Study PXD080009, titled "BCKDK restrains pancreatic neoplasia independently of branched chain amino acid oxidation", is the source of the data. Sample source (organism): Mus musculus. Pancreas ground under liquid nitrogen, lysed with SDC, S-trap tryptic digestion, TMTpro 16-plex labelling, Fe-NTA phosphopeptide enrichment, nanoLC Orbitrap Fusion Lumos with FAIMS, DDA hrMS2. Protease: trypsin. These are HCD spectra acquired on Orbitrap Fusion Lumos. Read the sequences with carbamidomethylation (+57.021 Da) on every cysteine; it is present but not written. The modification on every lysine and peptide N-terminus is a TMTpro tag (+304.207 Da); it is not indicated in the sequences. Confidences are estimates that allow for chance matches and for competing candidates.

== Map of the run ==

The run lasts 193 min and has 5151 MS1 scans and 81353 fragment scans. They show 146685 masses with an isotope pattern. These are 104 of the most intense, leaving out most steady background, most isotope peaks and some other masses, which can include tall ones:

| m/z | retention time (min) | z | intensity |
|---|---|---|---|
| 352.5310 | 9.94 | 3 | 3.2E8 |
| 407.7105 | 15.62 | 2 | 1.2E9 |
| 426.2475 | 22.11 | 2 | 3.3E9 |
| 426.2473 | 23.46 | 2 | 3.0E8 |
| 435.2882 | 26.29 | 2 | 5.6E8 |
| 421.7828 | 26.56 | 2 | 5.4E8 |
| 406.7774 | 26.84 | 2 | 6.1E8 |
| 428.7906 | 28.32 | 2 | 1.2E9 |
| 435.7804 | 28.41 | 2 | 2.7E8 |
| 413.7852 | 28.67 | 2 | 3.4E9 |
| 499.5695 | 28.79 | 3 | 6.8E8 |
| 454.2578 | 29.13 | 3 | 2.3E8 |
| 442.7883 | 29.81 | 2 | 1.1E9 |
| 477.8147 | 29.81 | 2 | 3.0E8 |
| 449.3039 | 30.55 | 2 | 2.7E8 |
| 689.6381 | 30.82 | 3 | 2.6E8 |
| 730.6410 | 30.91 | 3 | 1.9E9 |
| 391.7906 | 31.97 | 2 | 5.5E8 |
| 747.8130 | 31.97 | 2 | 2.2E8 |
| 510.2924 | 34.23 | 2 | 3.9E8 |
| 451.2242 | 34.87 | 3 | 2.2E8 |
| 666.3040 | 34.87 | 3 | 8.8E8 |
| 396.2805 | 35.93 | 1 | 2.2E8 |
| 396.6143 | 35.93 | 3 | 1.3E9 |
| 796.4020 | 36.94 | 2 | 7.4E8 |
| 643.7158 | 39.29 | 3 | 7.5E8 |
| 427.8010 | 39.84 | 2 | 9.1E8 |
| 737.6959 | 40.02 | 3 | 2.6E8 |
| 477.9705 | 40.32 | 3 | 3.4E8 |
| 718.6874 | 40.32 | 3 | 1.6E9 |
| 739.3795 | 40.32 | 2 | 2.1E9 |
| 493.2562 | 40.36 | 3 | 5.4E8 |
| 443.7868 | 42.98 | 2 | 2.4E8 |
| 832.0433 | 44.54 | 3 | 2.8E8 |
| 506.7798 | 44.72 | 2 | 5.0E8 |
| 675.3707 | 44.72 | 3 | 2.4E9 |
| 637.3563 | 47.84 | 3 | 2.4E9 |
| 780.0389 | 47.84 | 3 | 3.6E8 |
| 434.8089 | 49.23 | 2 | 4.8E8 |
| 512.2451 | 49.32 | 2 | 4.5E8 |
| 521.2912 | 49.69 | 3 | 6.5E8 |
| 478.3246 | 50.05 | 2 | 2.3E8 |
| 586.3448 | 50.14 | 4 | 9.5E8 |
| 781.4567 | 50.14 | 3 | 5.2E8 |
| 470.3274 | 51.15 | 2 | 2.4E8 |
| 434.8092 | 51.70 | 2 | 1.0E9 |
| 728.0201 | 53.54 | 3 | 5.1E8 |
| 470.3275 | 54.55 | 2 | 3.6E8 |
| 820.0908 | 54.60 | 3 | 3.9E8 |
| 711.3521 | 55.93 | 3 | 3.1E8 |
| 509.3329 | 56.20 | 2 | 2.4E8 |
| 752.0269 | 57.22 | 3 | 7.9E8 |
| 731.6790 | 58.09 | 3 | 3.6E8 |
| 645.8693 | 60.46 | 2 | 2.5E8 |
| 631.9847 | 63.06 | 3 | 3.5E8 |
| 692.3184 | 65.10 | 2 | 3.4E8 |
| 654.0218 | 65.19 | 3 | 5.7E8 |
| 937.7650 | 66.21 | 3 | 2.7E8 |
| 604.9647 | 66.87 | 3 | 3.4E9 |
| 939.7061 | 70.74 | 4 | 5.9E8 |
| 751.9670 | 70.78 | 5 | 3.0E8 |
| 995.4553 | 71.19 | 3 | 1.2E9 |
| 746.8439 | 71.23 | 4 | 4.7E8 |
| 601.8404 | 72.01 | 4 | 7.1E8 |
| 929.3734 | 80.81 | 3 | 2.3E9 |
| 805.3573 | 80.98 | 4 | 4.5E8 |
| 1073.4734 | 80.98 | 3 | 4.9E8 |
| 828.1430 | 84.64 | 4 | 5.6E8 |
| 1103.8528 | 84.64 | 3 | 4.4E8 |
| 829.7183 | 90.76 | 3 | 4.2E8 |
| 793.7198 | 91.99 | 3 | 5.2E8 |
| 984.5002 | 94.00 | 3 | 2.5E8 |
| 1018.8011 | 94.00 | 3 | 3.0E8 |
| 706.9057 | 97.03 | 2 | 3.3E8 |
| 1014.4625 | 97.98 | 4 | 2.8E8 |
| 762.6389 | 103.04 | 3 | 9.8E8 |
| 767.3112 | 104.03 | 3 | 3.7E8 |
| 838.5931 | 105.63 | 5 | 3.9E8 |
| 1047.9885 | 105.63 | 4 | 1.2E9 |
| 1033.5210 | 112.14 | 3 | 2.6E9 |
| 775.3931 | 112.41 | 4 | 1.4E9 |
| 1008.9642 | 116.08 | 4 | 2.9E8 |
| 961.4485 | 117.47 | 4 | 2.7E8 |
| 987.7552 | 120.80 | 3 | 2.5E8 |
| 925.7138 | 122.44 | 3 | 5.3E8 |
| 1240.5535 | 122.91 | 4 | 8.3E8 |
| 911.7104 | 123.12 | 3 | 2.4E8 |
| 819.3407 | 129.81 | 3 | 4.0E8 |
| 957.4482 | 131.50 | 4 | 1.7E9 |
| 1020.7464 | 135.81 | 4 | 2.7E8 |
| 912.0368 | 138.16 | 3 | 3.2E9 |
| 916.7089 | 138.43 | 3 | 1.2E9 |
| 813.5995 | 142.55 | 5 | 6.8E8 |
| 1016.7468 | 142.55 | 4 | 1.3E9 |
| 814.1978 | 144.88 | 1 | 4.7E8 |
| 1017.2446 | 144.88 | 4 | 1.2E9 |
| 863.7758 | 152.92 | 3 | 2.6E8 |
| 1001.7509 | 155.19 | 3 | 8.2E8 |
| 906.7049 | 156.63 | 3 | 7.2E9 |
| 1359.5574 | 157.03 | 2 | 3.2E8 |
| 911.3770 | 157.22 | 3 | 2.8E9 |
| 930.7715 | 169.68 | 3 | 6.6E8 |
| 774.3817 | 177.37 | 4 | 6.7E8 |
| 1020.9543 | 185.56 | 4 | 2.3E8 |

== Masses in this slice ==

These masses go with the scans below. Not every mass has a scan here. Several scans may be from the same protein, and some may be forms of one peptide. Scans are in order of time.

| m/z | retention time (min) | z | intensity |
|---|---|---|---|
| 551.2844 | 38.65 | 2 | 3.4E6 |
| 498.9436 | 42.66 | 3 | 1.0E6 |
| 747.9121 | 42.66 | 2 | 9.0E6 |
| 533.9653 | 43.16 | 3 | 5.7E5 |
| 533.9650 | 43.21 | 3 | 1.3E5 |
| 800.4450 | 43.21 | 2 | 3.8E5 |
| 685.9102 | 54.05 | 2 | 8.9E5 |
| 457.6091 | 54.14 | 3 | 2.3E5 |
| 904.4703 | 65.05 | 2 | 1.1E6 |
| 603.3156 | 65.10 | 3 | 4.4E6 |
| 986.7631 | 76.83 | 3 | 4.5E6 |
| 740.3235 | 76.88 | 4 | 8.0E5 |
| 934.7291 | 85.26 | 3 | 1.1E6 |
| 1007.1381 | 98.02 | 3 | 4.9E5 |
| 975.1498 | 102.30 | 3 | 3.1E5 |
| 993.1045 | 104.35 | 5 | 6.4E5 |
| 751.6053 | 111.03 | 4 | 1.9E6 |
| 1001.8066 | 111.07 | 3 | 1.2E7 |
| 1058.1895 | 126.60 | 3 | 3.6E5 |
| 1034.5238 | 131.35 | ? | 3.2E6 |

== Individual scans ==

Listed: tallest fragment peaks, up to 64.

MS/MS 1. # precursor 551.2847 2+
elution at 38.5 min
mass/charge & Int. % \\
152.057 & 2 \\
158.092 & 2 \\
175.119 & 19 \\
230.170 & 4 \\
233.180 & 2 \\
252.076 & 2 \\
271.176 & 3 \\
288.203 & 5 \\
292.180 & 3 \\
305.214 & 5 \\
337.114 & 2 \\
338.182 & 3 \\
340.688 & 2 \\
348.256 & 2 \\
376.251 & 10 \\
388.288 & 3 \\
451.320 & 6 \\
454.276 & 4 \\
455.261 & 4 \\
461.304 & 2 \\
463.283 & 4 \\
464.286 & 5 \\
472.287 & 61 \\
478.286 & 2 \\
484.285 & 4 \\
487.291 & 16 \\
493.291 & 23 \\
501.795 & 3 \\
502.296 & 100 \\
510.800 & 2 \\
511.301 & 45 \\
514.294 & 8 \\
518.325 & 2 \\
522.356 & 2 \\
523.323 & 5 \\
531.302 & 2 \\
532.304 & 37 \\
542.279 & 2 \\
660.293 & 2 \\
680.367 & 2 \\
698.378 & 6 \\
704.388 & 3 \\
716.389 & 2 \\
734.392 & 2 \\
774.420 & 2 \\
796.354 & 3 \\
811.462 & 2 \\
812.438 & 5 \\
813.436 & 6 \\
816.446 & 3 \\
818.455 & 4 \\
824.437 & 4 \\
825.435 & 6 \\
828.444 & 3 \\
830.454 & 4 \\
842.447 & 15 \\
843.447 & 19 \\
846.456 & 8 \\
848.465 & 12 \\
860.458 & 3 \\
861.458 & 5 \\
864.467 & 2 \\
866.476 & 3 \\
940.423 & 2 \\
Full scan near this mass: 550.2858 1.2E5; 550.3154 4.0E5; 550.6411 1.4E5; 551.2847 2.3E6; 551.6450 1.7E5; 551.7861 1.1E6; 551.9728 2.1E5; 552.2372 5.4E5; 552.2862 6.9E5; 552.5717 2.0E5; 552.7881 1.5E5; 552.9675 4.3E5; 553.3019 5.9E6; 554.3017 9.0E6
Annotated peaks:
175.119	y1+
288.203	y2+
472.287	y4+
376.251	b1+
463.283	b2+
158.092	y1-NH3+
271.176	y2-NH3+
454.276	y4-H2O+
455.261	y4-NH3+
532.304	b3-H3PO4+
716.389	b5-H3PO4+
796.354	b5-H2O+
348.256	a1+
502.296	precursor-H3PO4++
542.279	precursor-H2O++
305.214	intact tag
Assignment: ASS[+79.9663]PSLR (firm)
Source protein: LIM domain and actin-binding protein 1 (Lima1, Q9ERG0)

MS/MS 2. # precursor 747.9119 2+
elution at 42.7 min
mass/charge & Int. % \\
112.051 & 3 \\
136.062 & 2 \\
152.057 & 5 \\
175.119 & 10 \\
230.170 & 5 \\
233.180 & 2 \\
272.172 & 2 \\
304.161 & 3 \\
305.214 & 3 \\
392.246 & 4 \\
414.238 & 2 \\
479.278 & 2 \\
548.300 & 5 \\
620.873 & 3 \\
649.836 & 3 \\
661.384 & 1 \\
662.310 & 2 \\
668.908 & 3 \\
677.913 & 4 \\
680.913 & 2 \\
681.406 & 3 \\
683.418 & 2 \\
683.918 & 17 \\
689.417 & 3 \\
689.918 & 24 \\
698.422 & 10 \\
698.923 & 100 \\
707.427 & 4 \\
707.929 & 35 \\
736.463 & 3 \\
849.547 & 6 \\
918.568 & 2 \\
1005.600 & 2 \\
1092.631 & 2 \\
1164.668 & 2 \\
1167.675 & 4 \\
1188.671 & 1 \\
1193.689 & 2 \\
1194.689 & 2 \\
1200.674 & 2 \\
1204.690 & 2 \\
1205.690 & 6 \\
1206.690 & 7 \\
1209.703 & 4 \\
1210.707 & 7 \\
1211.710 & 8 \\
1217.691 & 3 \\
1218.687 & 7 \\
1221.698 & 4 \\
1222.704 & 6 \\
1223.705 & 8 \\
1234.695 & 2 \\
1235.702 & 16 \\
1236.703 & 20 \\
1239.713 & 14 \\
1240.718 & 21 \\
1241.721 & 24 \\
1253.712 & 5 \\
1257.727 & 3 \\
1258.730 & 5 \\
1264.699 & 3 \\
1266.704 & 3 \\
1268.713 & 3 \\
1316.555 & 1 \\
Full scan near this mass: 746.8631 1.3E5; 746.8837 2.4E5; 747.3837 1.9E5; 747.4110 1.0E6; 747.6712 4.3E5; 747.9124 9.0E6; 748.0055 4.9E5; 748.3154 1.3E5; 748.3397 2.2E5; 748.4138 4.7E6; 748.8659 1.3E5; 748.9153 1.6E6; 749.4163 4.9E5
Annotated peaks:
175.119	y1+
304.161	y2+
736.463	y3+
849.547	y4+
392.246	b1+
479.278	b2+
918.568	y5-H3PO4+
1005.600	y6-H3PO4+
548.300	b3-H3PO4+
661.384	b4-H3PO4+
698.923	precursor-H3PO4++
305.214	intact tag
Assignment: SSS[+79.9663]LKER (firm)
Source protein: LIM domain and actin-binding protein 1 (Lima1, Q9ERG0)

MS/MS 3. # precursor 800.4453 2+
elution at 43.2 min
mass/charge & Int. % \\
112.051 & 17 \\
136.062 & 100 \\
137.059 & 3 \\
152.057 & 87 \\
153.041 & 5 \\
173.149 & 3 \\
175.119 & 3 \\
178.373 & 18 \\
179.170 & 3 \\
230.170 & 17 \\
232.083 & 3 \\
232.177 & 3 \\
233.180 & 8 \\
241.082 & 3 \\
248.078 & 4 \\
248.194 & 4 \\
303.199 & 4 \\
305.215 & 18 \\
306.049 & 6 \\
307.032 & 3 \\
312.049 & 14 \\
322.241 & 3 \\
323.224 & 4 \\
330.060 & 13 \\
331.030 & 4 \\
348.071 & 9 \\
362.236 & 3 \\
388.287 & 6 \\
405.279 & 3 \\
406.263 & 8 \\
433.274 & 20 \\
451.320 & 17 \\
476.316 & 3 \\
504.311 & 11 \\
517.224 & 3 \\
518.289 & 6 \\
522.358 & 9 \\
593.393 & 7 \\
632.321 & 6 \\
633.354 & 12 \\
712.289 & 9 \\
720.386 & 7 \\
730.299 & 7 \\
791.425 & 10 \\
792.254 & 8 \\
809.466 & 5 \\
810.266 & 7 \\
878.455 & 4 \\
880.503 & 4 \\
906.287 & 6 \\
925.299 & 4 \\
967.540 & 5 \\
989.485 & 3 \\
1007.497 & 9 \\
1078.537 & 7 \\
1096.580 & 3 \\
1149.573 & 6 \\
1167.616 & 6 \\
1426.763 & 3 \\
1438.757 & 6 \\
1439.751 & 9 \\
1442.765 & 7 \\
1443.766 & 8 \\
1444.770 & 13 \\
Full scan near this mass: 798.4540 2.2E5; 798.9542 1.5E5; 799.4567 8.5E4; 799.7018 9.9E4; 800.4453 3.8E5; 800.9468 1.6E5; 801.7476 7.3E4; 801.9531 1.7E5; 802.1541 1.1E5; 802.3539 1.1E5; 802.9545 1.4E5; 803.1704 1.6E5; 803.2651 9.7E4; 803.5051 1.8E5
Annotated peaks:
451.320	y1+
522.358	y2+
593.393	y3+
809.466	y5+
880.503	y6+
967.540	y7+
1096.580	y8+
1167.616	y9+
433.274	b1+
504.311	b2+
633.354	b3+
720.386	b4+
791.425	b5+
878.455	b6+
1007.497	b7+
1078.537	b8+
1149.573	b9+
989.485	b7-H2O+
405.279	a1+
476.316	a2+
305.215	intact tag
Assignment: QAESASEAAK (firm)
Source protein: B-cell receptor-associated protein 31 (Bcap31, Q61335)

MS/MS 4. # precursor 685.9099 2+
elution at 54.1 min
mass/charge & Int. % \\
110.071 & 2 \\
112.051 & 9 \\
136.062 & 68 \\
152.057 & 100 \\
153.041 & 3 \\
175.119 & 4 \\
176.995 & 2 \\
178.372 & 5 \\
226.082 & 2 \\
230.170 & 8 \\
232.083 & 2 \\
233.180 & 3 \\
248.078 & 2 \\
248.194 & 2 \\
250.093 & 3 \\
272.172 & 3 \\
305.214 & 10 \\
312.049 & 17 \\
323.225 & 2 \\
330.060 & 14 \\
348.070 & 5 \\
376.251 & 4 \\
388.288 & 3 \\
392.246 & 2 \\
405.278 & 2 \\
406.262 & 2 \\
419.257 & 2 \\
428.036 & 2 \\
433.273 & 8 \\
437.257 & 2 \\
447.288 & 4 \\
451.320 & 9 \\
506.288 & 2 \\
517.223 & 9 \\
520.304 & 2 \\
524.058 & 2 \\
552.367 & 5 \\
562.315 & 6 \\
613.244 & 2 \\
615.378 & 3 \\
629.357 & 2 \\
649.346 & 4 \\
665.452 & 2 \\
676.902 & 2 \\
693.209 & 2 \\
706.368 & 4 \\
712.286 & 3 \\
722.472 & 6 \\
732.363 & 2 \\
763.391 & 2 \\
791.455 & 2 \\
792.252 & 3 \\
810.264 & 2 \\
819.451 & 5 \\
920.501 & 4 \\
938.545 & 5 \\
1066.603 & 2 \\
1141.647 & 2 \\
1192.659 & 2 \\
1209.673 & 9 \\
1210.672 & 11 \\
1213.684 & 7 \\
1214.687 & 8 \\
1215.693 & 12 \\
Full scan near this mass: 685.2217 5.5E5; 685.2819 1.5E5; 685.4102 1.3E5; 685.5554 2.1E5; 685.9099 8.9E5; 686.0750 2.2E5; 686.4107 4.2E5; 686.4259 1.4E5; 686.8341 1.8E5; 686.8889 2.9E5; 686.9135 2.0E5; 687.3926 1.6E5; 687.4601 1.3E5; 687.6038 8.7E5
Annotated peaks:
451.320	y1+
552.367	y2+
665.452	y3+
722.472	y4+
938.545	y6+
433.273	b1+
520.304	b2+
649.346	b3+
706.368	b4+
819.451	b5+
920.501	b6+
405.278	a1+
791.455	a5+
676.902	precursor-H2O++
305.214	intact tag
Assignment: QSEGLTK (good)
Source protein: B-cell receptor-associated protein 31 (Bcap31, Q61335)

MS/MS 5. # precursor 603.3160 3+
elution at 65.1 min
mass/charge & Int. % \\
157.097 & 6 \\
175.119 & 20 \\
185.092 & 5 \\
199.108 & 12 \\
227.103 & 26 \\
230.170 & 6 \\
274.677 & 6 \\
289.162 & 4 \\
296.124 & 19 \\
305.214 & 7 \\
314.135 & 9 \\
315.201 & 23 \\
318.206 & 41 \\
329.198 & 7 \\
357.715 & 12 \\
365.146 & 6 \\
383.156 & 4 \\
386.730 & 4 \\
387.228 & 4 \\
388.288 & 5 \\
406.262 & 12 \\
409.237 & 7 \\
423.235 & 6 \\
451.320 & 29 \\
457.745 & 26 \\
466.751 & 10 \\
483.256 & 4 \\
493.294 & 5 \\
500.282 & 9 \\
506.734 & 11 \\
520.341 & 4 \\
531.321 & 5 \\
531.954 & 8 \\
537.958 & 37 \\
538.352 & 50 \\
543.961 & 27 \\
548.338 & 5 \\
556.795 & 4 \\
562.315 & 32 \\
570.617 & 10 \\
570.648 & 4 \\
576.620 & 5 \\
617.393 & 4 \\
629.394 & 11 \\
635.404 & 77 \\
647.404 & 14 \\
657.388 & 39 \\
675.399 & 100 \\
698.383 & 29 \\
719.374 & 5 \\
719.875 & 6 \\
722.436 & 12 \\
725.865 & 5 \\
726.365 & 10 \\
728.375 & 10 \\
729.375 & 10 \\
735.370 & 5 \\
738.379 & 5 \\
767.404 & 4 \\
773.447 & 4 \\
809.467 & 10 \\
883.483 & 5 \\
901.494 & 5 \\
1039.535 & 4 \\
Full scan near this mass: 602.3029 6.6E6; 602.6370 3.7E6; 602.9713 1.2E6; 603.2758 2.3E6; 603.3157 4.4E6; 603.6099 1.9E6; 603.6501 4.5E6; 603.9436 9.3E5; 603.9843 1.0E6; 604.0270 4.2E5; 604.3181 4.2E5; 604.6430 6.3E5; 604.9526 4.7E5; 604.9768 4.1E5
Annotated peaks:
451.320	y1+
538.352	y2+
635.404	y3+
318.206	y3++
722.436	y4+
809.467	y5+
406.262	b1+
493.294	b2+
520.341	y2-H2O+
617.393	y3-H2O+
562.315	b3-H3PO4+
675.399	b4-H3PO4+
901.494	b6-H3PO4+
157.097	int SP-CO
185.092	int SP
199.108	int PE-CO
227.103	int PE
296.124	int PES-H2O
314.135	int PES
305.214	intact tag
Assignment: TSS[+79.9663]LPESSPSK (good)
Source protein: LIM domain and actin-binding protein 1 (Lima1, Q9ERG0)

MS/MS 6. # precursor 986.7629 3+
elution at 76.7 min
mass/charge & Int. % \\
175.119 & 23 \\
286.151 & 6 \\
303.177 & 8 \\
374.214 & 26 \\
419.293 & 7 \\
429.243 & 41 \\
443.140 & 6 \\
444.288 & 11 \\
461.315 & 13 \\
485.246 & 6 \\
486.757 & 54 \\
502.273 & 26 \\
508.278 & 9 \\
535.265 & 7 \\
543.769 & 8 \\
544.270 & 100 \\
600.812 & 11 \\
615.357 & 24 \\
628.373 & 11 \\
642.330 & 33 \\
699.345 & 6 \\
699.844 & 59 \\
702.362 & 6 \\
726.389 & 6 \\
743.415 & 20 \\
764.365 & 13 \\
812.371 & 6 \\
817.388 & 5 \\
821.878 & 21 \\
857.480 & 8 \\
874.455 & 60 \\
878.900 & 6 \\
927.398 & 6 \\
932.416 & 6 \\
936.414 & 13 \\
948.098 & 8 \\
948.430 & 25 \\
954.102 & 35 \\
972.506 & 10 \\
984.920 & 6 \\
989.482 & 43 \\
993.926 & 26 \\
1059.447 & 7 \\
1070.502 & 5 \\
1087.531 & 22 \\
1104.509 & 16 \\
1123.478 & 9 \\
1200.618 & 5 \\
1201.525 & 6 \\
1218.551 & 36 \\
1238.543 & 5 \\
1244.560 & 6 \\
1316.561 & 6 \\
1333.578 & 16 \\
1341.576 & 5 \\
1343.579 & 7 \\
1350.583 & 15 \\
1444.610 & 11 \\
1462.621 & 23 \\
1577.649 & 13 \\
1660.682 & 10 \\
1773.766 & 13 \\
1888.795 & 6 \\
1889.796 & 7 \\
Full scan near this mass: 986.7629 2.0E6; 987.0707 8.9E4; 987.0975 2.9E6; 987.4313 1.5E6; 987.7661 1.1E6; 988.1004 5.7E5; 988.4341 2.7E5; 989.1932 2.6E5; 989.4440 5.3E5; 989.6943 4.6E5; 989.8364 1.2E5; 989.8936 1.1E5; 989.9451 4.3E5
Annotated peaks:
175.119	y1+
303.177	y2+
374.214	y3+
502.273	y4+
615.357	y5+
743.415	y6+
874.455	y7+
989.482	y8+
1104.509	y9+
1218.551	y10+
1333.578	y11+
1462.621	y12+
1577.649	y13+
461.315	b1+
857.480	b5+
429.243	b5++
972.506	b6+
486.757	b6++
1087.531	b7+
544.270	b7++
1200.618	b8+
600.812	b8++
286.151	y2-NH3+
485.246	y4-NH3+
726.389	y6-NH3+
1201.525	y10-NH3+
1316.561	y11-NH3+
1444.610	y12-H2O+
1660.682	y14-H3PO4+
1773.766	y15-H3PO4+
1888.795	y16-H3PO4+
628.373	b3-NH3+
1070.502	b7-NH3+
535.265	b7-H2O++
642.330	b9-H3PO4++
699.844	b10-H3PO4++
764.365	b11-H3PO4++
821.878	b12-H3PO4++
878.900	b13-H3PO4++
936.414	b14-H3PO4++
993.926	b15-H3PO4++
1059.447	b16-H3PO4++
1123.478	b17-H3PO4++
954.102	precursor-H3PO4+++
443.140	int PDDD
1889.796	y16-H3PO4+ isotope
Assignment: RPSPDDDLT[+79.9663]DEDNDDMQLQAQR (firm)
Source protein: E3 ubiquitin-protein ligase NEDD4 (Nedd4, P46935)

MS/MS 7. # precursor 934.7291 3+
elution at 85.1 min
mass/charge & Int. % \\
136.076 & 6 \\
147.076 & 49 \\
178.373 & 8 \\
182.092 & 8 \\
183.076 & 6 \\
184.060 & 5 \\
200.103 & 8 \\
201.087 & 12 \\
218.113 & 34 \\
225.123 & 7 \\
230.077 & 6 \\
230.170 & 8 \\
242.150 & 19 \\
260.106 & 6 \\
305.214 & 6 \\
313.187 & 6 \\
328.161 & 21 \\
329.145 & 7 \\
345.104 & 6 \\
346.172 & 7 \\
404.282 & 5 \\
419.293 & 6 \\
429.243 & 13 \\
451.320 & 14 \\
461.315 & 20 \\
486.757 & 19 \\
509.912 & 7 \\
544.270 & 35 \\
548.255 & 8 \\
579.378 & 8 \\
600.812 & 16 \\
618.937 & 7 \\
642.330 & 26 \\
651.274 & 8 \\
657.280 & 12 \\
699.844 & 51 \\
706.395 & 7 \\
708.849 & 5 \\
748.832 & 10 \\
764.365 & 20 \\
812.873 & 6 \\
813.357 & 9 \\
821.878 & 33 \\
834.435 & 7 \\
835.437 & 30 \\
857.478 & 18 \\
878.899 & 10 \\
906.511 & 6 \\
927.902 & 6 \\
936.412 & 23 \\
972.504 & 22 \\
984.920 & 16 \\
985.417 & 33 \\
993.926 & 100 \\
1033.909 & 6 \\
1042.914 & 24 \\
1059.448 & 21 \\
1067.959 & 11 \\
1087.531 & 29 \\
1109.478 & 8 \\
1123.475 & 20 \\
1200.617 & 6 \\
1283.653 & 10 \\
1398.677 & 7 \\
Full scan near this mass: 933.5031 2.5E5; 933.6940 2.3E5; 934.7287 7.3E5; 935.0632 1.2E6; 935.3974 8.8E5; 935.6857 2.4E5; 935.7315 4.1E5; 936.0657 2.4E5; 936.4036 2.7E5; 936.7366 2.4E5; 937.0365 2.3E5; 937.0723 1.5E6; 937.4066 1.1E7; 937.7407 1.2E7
Relative to scan 6, the neutral mass is about 156.10 Da lighter. Recurring here: that scan's b5+, b5++, b6+, b6++, b7+, b7++, b8+ and b8++. Shifted by that mass: that scan's y2+ to 147.076 (y1+ here), y3+ to 218.113 (y2+ here), y4+ to 346.172 (y3+ here).
Annotated peaks:
147.076	y1+
218.113	y2+
346.172	y3+
461.315	b1+
857.478	b5+
429.243	b5++
972.504	b6+
486.757	b6++
1087.531	b7+
544.270	b7++
1200.617	b8+
600.812	b8++
748.832	b10++
813.357	b11++
1042.914	b15++
200.103	y2-H2O+
201.087	y2-NH3+
328.161	y3-H2O+
329.145	y3-NH3+
1283.653	b9-H3PO4+
642.330	b9-H3PO4++
1398.677	b10-H3PO4+
699.844	b10-H3PO4++
764.365	b11-H3PO4++
821.878	b12-H3PO4++
878.899	b13-H3PO4++
936.412	b14-H3PO4++
993.926	b15-H3PO4++
1033.909	b15-H2O++
1059.448	b16-H3PO4++
1123.475	b17-H3PO4++
230.077	int DN
242.150	int QL
260.106	int MQ
313.187	int LQA
345.104	int DND
305.214	intact tag
Assignment: RPSPDDDLT[+79.9663]DEDNDDMQLQAQ (firm)
Source protein: E3 ubiquitin-protein ligase NEDD4 (Nedd4, P46935)

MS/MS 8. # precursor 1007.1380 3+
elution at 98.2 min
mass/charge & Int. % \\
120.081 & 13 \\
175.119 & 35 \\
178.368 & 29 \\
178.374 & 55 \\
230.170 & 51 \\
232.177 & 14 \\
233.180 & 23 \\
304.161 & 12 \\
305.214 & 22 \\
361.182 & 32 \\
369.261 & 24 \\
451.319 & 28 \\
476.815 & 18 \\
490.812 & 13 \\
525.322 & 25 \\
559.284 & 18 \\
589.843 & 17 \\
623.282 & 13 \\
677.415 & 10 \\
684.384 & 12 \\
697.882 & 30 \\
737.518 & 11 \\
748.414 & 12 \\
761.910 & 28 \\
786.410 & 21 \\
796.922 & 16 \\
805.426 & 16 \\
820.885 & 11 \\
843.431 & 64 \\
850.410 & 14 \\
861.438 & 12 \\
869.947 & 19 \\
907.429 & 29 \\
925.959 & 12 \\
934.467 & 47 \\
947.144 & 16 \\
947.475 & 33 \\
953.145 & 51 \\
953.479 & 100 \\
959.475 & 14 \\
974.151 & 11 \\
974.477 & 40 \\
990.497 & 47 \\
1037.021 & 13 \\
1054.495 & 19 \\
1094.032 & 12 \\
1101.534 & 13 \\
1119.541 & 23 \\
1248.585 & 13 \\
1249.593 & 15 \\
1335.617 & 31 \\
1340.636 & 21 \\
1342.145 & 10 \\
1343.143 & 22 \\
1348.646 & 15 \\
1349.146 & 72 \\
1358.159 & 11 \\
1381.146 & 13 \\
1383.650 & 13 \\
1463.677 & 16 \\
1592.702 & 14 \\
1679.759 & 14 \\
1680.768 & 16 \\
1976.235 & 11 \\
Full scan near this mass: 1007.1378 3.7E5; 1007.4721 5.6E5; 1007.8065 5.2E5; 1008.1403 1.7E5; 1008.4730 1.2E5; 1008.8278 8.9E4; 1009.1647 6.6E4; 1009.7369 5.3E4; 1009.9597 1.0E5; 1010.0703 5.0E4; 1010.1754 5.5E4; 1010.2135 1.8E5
Annotated peaks:
175.119	y1+
304.161	y2+
623.282	y5+
850.410	y8+
907.429	y9+
1054.495	y10+
737.518	b1+
369.261	b1++
490.812	b3++
559.284	y5-CH4SO+
786.410	y8-CH4SO+
843.431	y9-CH4SO+
990.497	y10-CH4SO+
1119.541	y11-CH4SO+
1248.585	y12-CH4SO+
1335.617	y13-CH4SO+
1463.677	y14-CH4SO+
1679.759	y16-CH4SO+
525.322	b4-H3PO4++
589.843	b5-H3PO4++
697.882	b7-H3PO4++
761.910	b8-H3PO4++
805.426	b9-H3PO4++
869.947	b10-H3PO4++
934.467	b11-H3PO4++
974.477	precursor-H3PO4+++
120.081	immonium F
305.214	intact tag
1249.593	y12-CH4SO+ isotope
1680.768	y16-CH4SO+ isotope
Assignment: KGWS[+79.9663]ESEQSEEFGGGIATM[+15.9949]ER (firm)
Source protein: LIM domain and actin-binding protein 1 (Lima1, Q9ERG0)

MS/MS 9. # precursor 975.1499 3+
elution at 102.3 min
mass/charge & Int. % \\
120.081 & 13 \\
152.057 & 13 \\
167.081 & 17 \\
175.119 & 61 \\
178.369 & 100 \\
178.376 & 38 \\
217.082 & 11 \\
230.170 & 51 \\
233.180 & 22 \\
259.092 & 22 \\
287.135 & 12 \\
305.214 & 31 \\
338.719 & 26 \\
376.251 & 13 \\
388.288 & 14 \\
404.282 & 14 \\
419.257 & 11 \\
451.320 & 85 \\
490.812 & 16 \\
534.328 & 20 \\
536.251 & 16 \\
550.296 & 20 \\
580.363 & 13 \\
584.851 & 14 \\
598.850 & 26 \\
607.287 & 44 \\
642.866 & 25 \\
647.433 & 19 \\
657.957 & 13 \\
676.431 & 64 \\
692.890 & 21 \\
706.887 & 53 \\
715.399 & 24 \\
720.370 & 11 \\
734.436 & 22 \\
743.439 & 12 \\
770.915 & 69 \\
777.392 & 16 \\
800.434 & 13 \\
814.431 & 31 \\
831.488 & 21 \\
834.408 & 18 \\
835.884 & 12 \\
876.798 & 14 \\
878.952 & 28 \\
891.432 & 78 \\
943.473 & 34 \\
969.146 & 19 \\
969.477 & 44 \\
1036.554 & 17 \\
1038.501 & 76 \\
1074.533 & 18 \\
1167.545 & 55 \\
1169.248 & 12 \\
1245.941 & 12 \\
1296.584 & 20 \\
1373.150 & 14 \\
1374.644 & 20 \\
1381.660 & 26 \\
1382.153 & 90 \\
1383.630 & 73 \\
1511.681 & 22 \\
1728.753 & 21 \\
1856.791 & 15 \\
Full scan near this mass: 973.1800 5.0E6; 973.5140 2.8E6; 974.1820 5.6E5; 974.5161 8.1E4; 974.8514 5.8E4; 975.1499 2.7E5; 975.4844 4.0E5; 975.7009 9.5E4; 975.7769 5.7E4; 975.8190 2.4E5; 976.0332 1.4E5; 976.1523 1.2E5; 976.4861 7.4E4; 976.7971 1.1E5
Annotated peaks:
175.119	y1+
536.251	y4+
607.287	y5+
720.370	y6+
777.392	y7+
834.408	y8+
891.432	y9+
1038.501	y10+
1167.545	y11+
1296.584	y12+
1383.630	y13+
1511.681	y14+
1856.791	y17+
490.812	b3++
534.328	b4++
598.850	b5++
706.887	b7++
770.915	b8++
814.431	b9++
878.952	b10++
943.473	b11++
287.135	y2-NH3+
969.146	precursor-H2O+++
969.477	precursor-NH3+++
217.082	int SE
259.092	int EE
120.081	immonium F
305.214	intact tag
Assignment: KGWSESEQSEEFGGGIATMER (firm)
Source protein: LIM domain and actin-binding protein 1 (Lima1, Q9ERG0)

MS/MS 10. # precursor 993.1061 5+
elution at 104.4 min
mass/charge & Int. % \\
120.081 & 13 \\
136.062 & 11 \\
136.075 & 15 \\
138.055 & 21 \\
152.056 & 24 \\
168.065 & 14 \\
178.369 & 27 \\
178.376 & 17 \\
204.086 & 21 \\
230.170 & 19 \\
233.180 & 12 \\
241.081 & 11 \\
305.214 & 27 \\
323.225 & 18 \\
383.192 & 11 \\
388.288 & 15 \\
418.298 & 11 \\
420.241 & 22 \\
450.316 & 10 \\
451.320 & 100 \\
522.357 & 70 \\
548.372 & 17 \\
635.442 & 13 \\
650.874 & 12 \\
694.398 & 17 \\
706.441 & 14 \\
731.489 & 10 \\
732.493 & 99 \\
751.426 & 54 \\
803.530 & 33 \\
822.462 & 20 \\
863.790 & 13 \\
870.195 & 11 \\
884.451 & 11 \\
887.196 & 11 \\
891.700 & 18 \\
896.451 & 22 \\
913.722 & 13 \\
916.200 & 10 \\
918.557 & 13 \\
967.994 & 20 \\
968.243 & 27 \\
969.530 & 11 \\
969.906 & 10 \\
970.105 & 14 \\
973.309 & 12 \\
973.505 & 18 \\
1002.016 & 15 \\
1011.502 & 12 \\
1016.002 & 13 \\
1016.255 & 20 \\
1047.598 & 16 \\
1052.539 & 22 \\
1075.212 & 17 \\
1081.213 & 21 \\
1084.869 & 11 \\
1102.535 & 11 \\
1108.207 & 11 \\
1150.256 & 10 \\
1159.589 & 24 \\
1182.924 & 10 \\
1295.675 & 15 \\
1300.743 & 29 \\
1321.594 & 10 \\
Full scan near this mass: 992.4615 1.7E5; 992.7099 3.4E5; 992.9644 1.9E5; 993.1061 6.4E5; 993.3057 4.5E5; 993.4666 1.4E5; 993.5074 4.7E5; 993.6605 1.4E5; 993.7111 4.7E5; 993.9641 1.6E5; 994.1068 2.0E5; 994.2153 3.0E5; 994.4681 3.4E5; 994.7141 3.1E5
Annotated peaks:
451.320	y1+
522.357	y2+
635.442	y3+
732.493	y4+
803.530	y5+
918.557	y6+
1047.598	y7+
1300.743	y10+
650.874	y10++
420.241	b1+
1295.675	b18-NH3++
973.309	precursor-H3PO4^5
383.192	int PGVE
305.214	intact tag
973.505	precursor-H3PO4^5 isotope
Assignment: DLWASKSDNEETLGRPAQPPNAGES[+79.9663]PHSPGVEDAPIAK isolated at M+1 (speculative) or DLWASKSDNEETLGRPAQPPNAGESPHS[+79.9663]PGVEDAPIAK isolated at M+1 (speculative) or DLWAS[+79.9663]KSDNEETLGRPAQPPNAGESPHSPGVEDAPIAK isolated at M+1 (speculative) or DLWASKS[+79.9663]DNEETLGRPAQPPNAGESPHSPGVEDAPIAK isolated at M+1 (speculative)
These differ only in where the modification sits.
Source protein: LIM domain and actin-binding protein 1 (Lima1, Q9ERG0)

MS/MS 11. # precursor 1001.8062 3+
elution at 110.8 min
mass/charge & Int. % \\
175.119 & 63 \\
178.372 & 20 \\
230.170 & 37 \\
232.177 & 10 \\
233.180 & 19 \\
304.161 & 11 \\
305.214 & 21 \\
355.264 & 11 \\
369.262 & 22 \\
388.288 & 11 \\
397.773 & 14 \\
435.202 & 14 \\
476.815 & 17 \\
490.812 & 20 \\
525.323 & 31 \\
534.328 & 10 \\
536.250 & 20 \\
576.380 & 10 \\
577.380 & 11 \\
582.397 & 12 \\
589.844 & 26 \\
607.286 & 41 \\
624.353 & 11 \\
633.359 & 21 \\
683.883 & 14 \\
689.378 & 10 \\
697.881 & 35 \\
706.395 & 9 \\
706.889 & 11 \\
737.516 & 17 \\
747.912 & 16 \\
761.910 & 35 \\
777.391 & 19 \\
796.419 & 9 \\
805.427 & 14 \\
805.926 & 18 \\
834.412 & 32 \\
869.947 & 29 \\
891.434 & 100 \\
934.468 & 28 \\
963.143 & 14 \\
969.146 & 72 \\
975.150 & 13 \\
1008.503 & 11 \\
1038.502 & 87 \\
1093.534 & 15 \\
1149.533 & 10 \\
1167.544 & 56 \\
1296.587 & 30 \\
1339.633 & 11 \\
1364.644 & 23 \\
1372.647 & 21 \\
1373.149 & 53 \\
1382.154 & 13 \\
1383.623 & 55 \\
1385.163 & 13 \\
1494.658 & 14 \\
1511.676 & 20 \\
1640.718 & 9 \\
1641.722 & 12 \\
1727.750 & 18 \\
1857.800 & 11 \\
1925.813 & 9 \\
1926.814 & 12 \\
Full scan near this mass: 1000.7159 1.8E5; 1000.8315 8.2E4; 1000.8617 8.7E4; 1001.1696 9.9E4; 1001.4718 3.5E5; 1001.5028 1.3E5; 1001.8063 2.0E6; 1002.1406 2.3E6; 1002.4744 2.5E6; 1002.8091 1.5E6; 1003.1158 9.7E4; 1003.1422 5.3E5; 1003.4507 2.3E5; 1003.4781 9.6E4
Compared with scan 8, the neutral mass is about 16.00 Da lighter. Shared peaks include scan 8's b1+, b1++, b3++, y1+ and y2+. Shifted by that mass: scan 8's y5+ to 607.286, y8+ to 834.412, y9+ to 891.434, y10+ to 1038.502.
Annotated peaks:
175.119	y1+
304.161	y2+
435.202	y3+
536.250	y4+
607.286	y5+
777.391	y7+
834.412	y8+
891.434	y9+
1038.502	y10+
1167.544	y11+
1296.587	y12+
1383.623	y13+
1511.676	y14+
1640.718	y15+
1727.750	y16+
737.516	b1+
369.262	b1++
397.773	b2++
490.812	b3++
1149.533	y11-H2O+
1494.658	y14-NH3+
1925.813	y18-H3PO4+
525.323	b4-H3PO4++
589.844	b5-H3PO4++
633.359	b6-H3PO4++
697.881	b7-H3PO4++
761.910	b8-H3PO4++
805.427	b9-H3PO4++
869.947	b10-H3PO4++
934.468	b11-H3PO4++
1093.534	b15-H3PO4++
969.146	precursor-H3PO4+++
305.214	intact tag
805.926	b9-H3PO4++ isotope
1641.722	y15+ isotope
1926.814	y18-H3PO4+ isotope
Assignment: KGWS[+79.9663]ESEQSEEFGGGIATMER (firm)
Source protein: LIM domain and actin-binding protein 1 (Lima1, Q9ERG0)

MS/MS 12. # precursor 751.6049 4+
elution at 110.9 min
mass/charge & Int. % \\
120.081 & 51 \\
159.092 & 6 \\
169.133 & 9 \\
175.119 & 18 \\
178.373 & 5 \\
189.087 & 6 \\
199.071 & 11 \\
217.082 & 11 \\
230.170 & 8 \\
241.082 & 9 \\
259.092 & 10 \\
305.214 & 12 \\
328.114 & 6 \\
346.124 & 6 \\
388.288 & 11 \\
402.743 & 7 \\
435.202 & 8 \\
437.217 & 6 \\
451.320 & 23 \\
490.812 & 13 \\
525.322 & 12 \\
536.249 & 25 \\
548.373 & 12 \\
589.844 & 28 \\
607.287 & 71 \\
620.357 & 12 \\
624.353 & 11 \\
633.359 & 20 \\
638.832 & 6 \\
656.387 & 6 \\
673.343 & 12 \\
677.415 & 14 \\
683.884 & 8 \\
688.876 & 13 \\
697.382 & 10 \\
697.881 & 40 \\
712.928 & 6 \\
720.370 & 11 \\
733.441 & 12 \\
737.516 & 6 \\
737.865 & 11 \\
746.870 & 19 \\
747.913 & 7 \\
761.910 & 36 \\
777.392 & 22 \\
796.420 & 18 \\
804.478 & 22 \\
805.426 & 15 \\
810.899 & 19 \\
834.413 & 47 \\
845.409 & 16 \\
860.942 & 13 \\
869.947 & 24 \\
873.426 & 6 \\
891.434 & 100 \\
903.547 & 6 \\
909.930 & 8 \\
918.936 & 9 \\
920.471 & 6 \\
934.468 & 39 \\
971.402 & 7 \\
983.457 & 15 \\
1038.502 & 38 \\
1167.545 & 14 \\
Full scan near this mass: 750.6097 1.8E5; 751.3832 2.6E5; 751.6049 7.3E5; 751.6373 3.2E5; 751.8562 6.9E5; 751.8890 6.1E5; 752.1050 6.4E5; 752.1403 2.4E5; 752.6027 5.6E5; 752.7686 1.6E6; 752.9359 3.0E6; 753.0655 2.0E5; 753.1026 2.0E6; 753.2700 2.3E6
The same neutral mass as scan 11, in a different charge state and at about the same time. Shared peaks include that scan's y3+, y4+, y5+, y7+, y8+, y9+, y10+ and y11+.
Annotated peaks:
175.119	y1+
435.202	y3+
536.249	y4+
607.287	y5+
720.370	y6+
777.392	y7+
834.413	y8+
891.434	y9+
1038.502	y10+
1167.545	y11+
737.516	b1+
490.812	b3++
638.832	b5++
746.870	b7++
810.899	b8++
918.936	b10++
983.457	b11++
873.426	y9-H2O+
437.217	y9-H2O++
525.322	b4-H3PO4++
589.844	b5-H3PO4++
633.359	b6-H3PO4++
673.343	b6-H2O++
697.881	b7-H3PO4++
737.865	b7-H2O++
761.910	b8-H3PO4++
805.426	b9-H3PO4++
845.409	b9-H2O++
869.947	b10-H3PO4++
909.930	b10-H2O++
934.468	b11-H3PO4++
189.087	int ES-CO
199.071	int ES-H2O
217.082	int ES
241.082	int EE-H2O
259.092	int EE
328.114	int ESE-H2O
346.124	int ESE
120.081	immonium F
159.092	immonium W
305.214	intact tag
Assignment: KGWS[+79.9663]ESEQSEEFGGGIATMER (firm)
Source protein: LIM domain and actin-binding protein 1 (Lima1, Q9ERG0)

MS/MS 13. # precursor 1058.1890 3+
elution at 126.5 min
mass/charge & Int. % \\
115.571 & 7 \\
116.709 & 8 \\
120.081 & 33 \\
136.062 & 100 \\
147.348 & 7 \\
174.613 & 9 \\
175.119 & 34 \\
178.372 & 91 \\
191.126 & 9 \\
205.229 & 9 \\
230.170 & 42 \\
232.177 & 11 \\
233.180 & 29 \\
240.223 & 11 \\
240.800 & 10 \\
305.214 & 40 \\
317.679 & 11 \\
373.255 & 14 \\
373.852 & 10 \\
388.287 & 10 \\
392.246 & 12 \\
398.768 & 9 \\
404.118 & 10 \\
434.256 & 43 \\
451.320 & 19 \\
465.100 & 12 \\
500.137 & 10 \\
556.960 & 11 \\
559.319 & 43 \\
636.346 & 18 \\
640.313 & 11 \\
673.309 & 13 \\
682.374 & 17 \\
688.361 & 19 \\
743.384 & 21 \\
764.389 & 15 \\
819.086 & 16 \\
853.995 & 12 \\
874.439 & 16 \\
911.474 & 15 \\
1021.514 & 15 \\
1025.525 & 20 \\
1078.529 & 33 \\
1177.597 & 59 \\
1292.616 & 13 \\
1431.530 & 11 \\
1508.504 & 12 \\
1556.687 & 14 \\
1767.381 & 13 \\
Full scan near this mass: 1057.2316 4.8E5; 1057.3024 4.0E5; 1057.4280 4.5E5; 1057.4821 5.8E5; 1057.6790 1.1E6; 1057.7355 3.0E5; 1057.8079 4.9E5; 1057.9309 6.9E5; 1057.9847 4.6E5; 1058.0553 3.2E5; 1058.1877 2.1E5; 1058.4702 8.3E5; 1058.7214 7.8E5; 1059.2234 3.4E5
Annotated peaks:
175.119	y1+
373.255	y3+
559.319	y5+
688.361	y6+
874.439	y7+
1021.514	y8+
1078.529	y9+
1177.597	y10+
1292.616	y11+
434.256	b1+
682.374	b3+
911.474	b5+
1025.525	b6+
120.081	immonium F
305.214	intact tag
Assignment: EFTTQNQKS[+79.9663]QDVGFWEGEVVR (firm)
Source protein: LIM domain and actin-binding protein 1 (Lima1, Q9ERG0)

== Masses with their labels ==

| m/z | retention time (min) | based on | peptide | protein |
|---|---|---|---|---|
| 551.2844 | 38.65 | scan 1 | ASS[+79.9663]PSLR | Lima1 |
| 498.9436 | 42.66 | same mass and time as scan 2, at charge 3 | SSS[+79.9663]LKER | Lima1 |
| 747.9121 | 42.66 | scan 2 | SSS[+79.9663]LKER | Lima1 |
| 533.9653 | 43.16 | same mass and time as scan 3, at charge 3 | QAESASEAAK | Bcap31 |
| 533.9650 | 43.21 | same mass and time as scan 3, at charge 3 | QAESASEAAK | Bcap31 |
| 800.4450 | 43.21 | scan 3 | QAESASEAAK | Bcap31 |
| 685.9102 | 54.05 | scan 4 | QSEGLTK | Bcap31 |
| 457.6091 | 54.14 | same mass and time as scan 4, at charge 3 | QSEGLTK | Bcap31 |
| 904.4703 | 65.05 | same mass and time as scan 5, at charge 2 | TSS[+79.9663]LPESSPSK | Lima1 |
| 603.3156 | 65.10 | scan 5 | TSS[+79.9663]LPESSPSK | Lima1 |
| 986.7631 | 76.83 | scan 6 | RPSPDDDLT[+79.9663]DEDNDDMQLQAQR | Nedd4 |
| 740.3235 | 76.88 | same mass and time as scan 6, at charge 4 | RPSPDDDLT[+79.9663]DEDNDDMQLQAQR | Nedd4 |
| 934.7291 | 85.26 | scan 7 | RPSPDDDLT[+79.9663]DEDNDDMQLQAQ | Nedd4 |
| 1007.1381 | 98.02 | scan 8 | KGWS[+79.9663]ESEQSEEFGGGIATM[+15.9949]ER | Lima1 |
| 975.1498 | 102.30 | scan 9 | KGWSESEQSEEFGGGIATMER | Lima1 |
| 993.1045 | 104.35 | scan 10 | DLWASKSDNEETLGRPAQPPNAGES[+79.9663]PHSPGVEDAPIAK isolated at M+1 (site uncertain) | Lima1 |
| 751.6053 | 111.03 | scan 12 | KGWS[+79.9663]ESEQSEEFGGGIATMER | Lima1 |
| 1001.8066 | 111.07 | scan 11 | KGWS[+79.9663]ESEQSEEFGGGIATMER | Lima1 |
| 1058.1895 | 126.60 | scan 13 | EFTTQNQKS[+79.9663]QDVGFWEGEVVR | Lima1 |
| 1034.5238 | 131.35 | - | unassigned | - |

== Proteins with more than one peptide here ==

- Scans 1, 2, 5, 8, 9, 10, 11, 12 and 13: 6 peptides of LIM domain and actin-binding protein 1 (Lima1, Q9ERG0). These scans cover residues 365-375, 461-498, 579-585, 605-632 and 712-732 of its 753 residues.
- Scans 3 and 4: 2 peptides of B-cell receptor-associated protein 31 (Bcap31, Q61335). These scans cover residues 139-148 and 214-220 of its 245 residues.
- Scans 6 and 7: 2 peptides of E3 ubiquitin-protein ligase NEDD4 (Nedd4, P46935). These scans cover residues 279-300 of its 887 residues.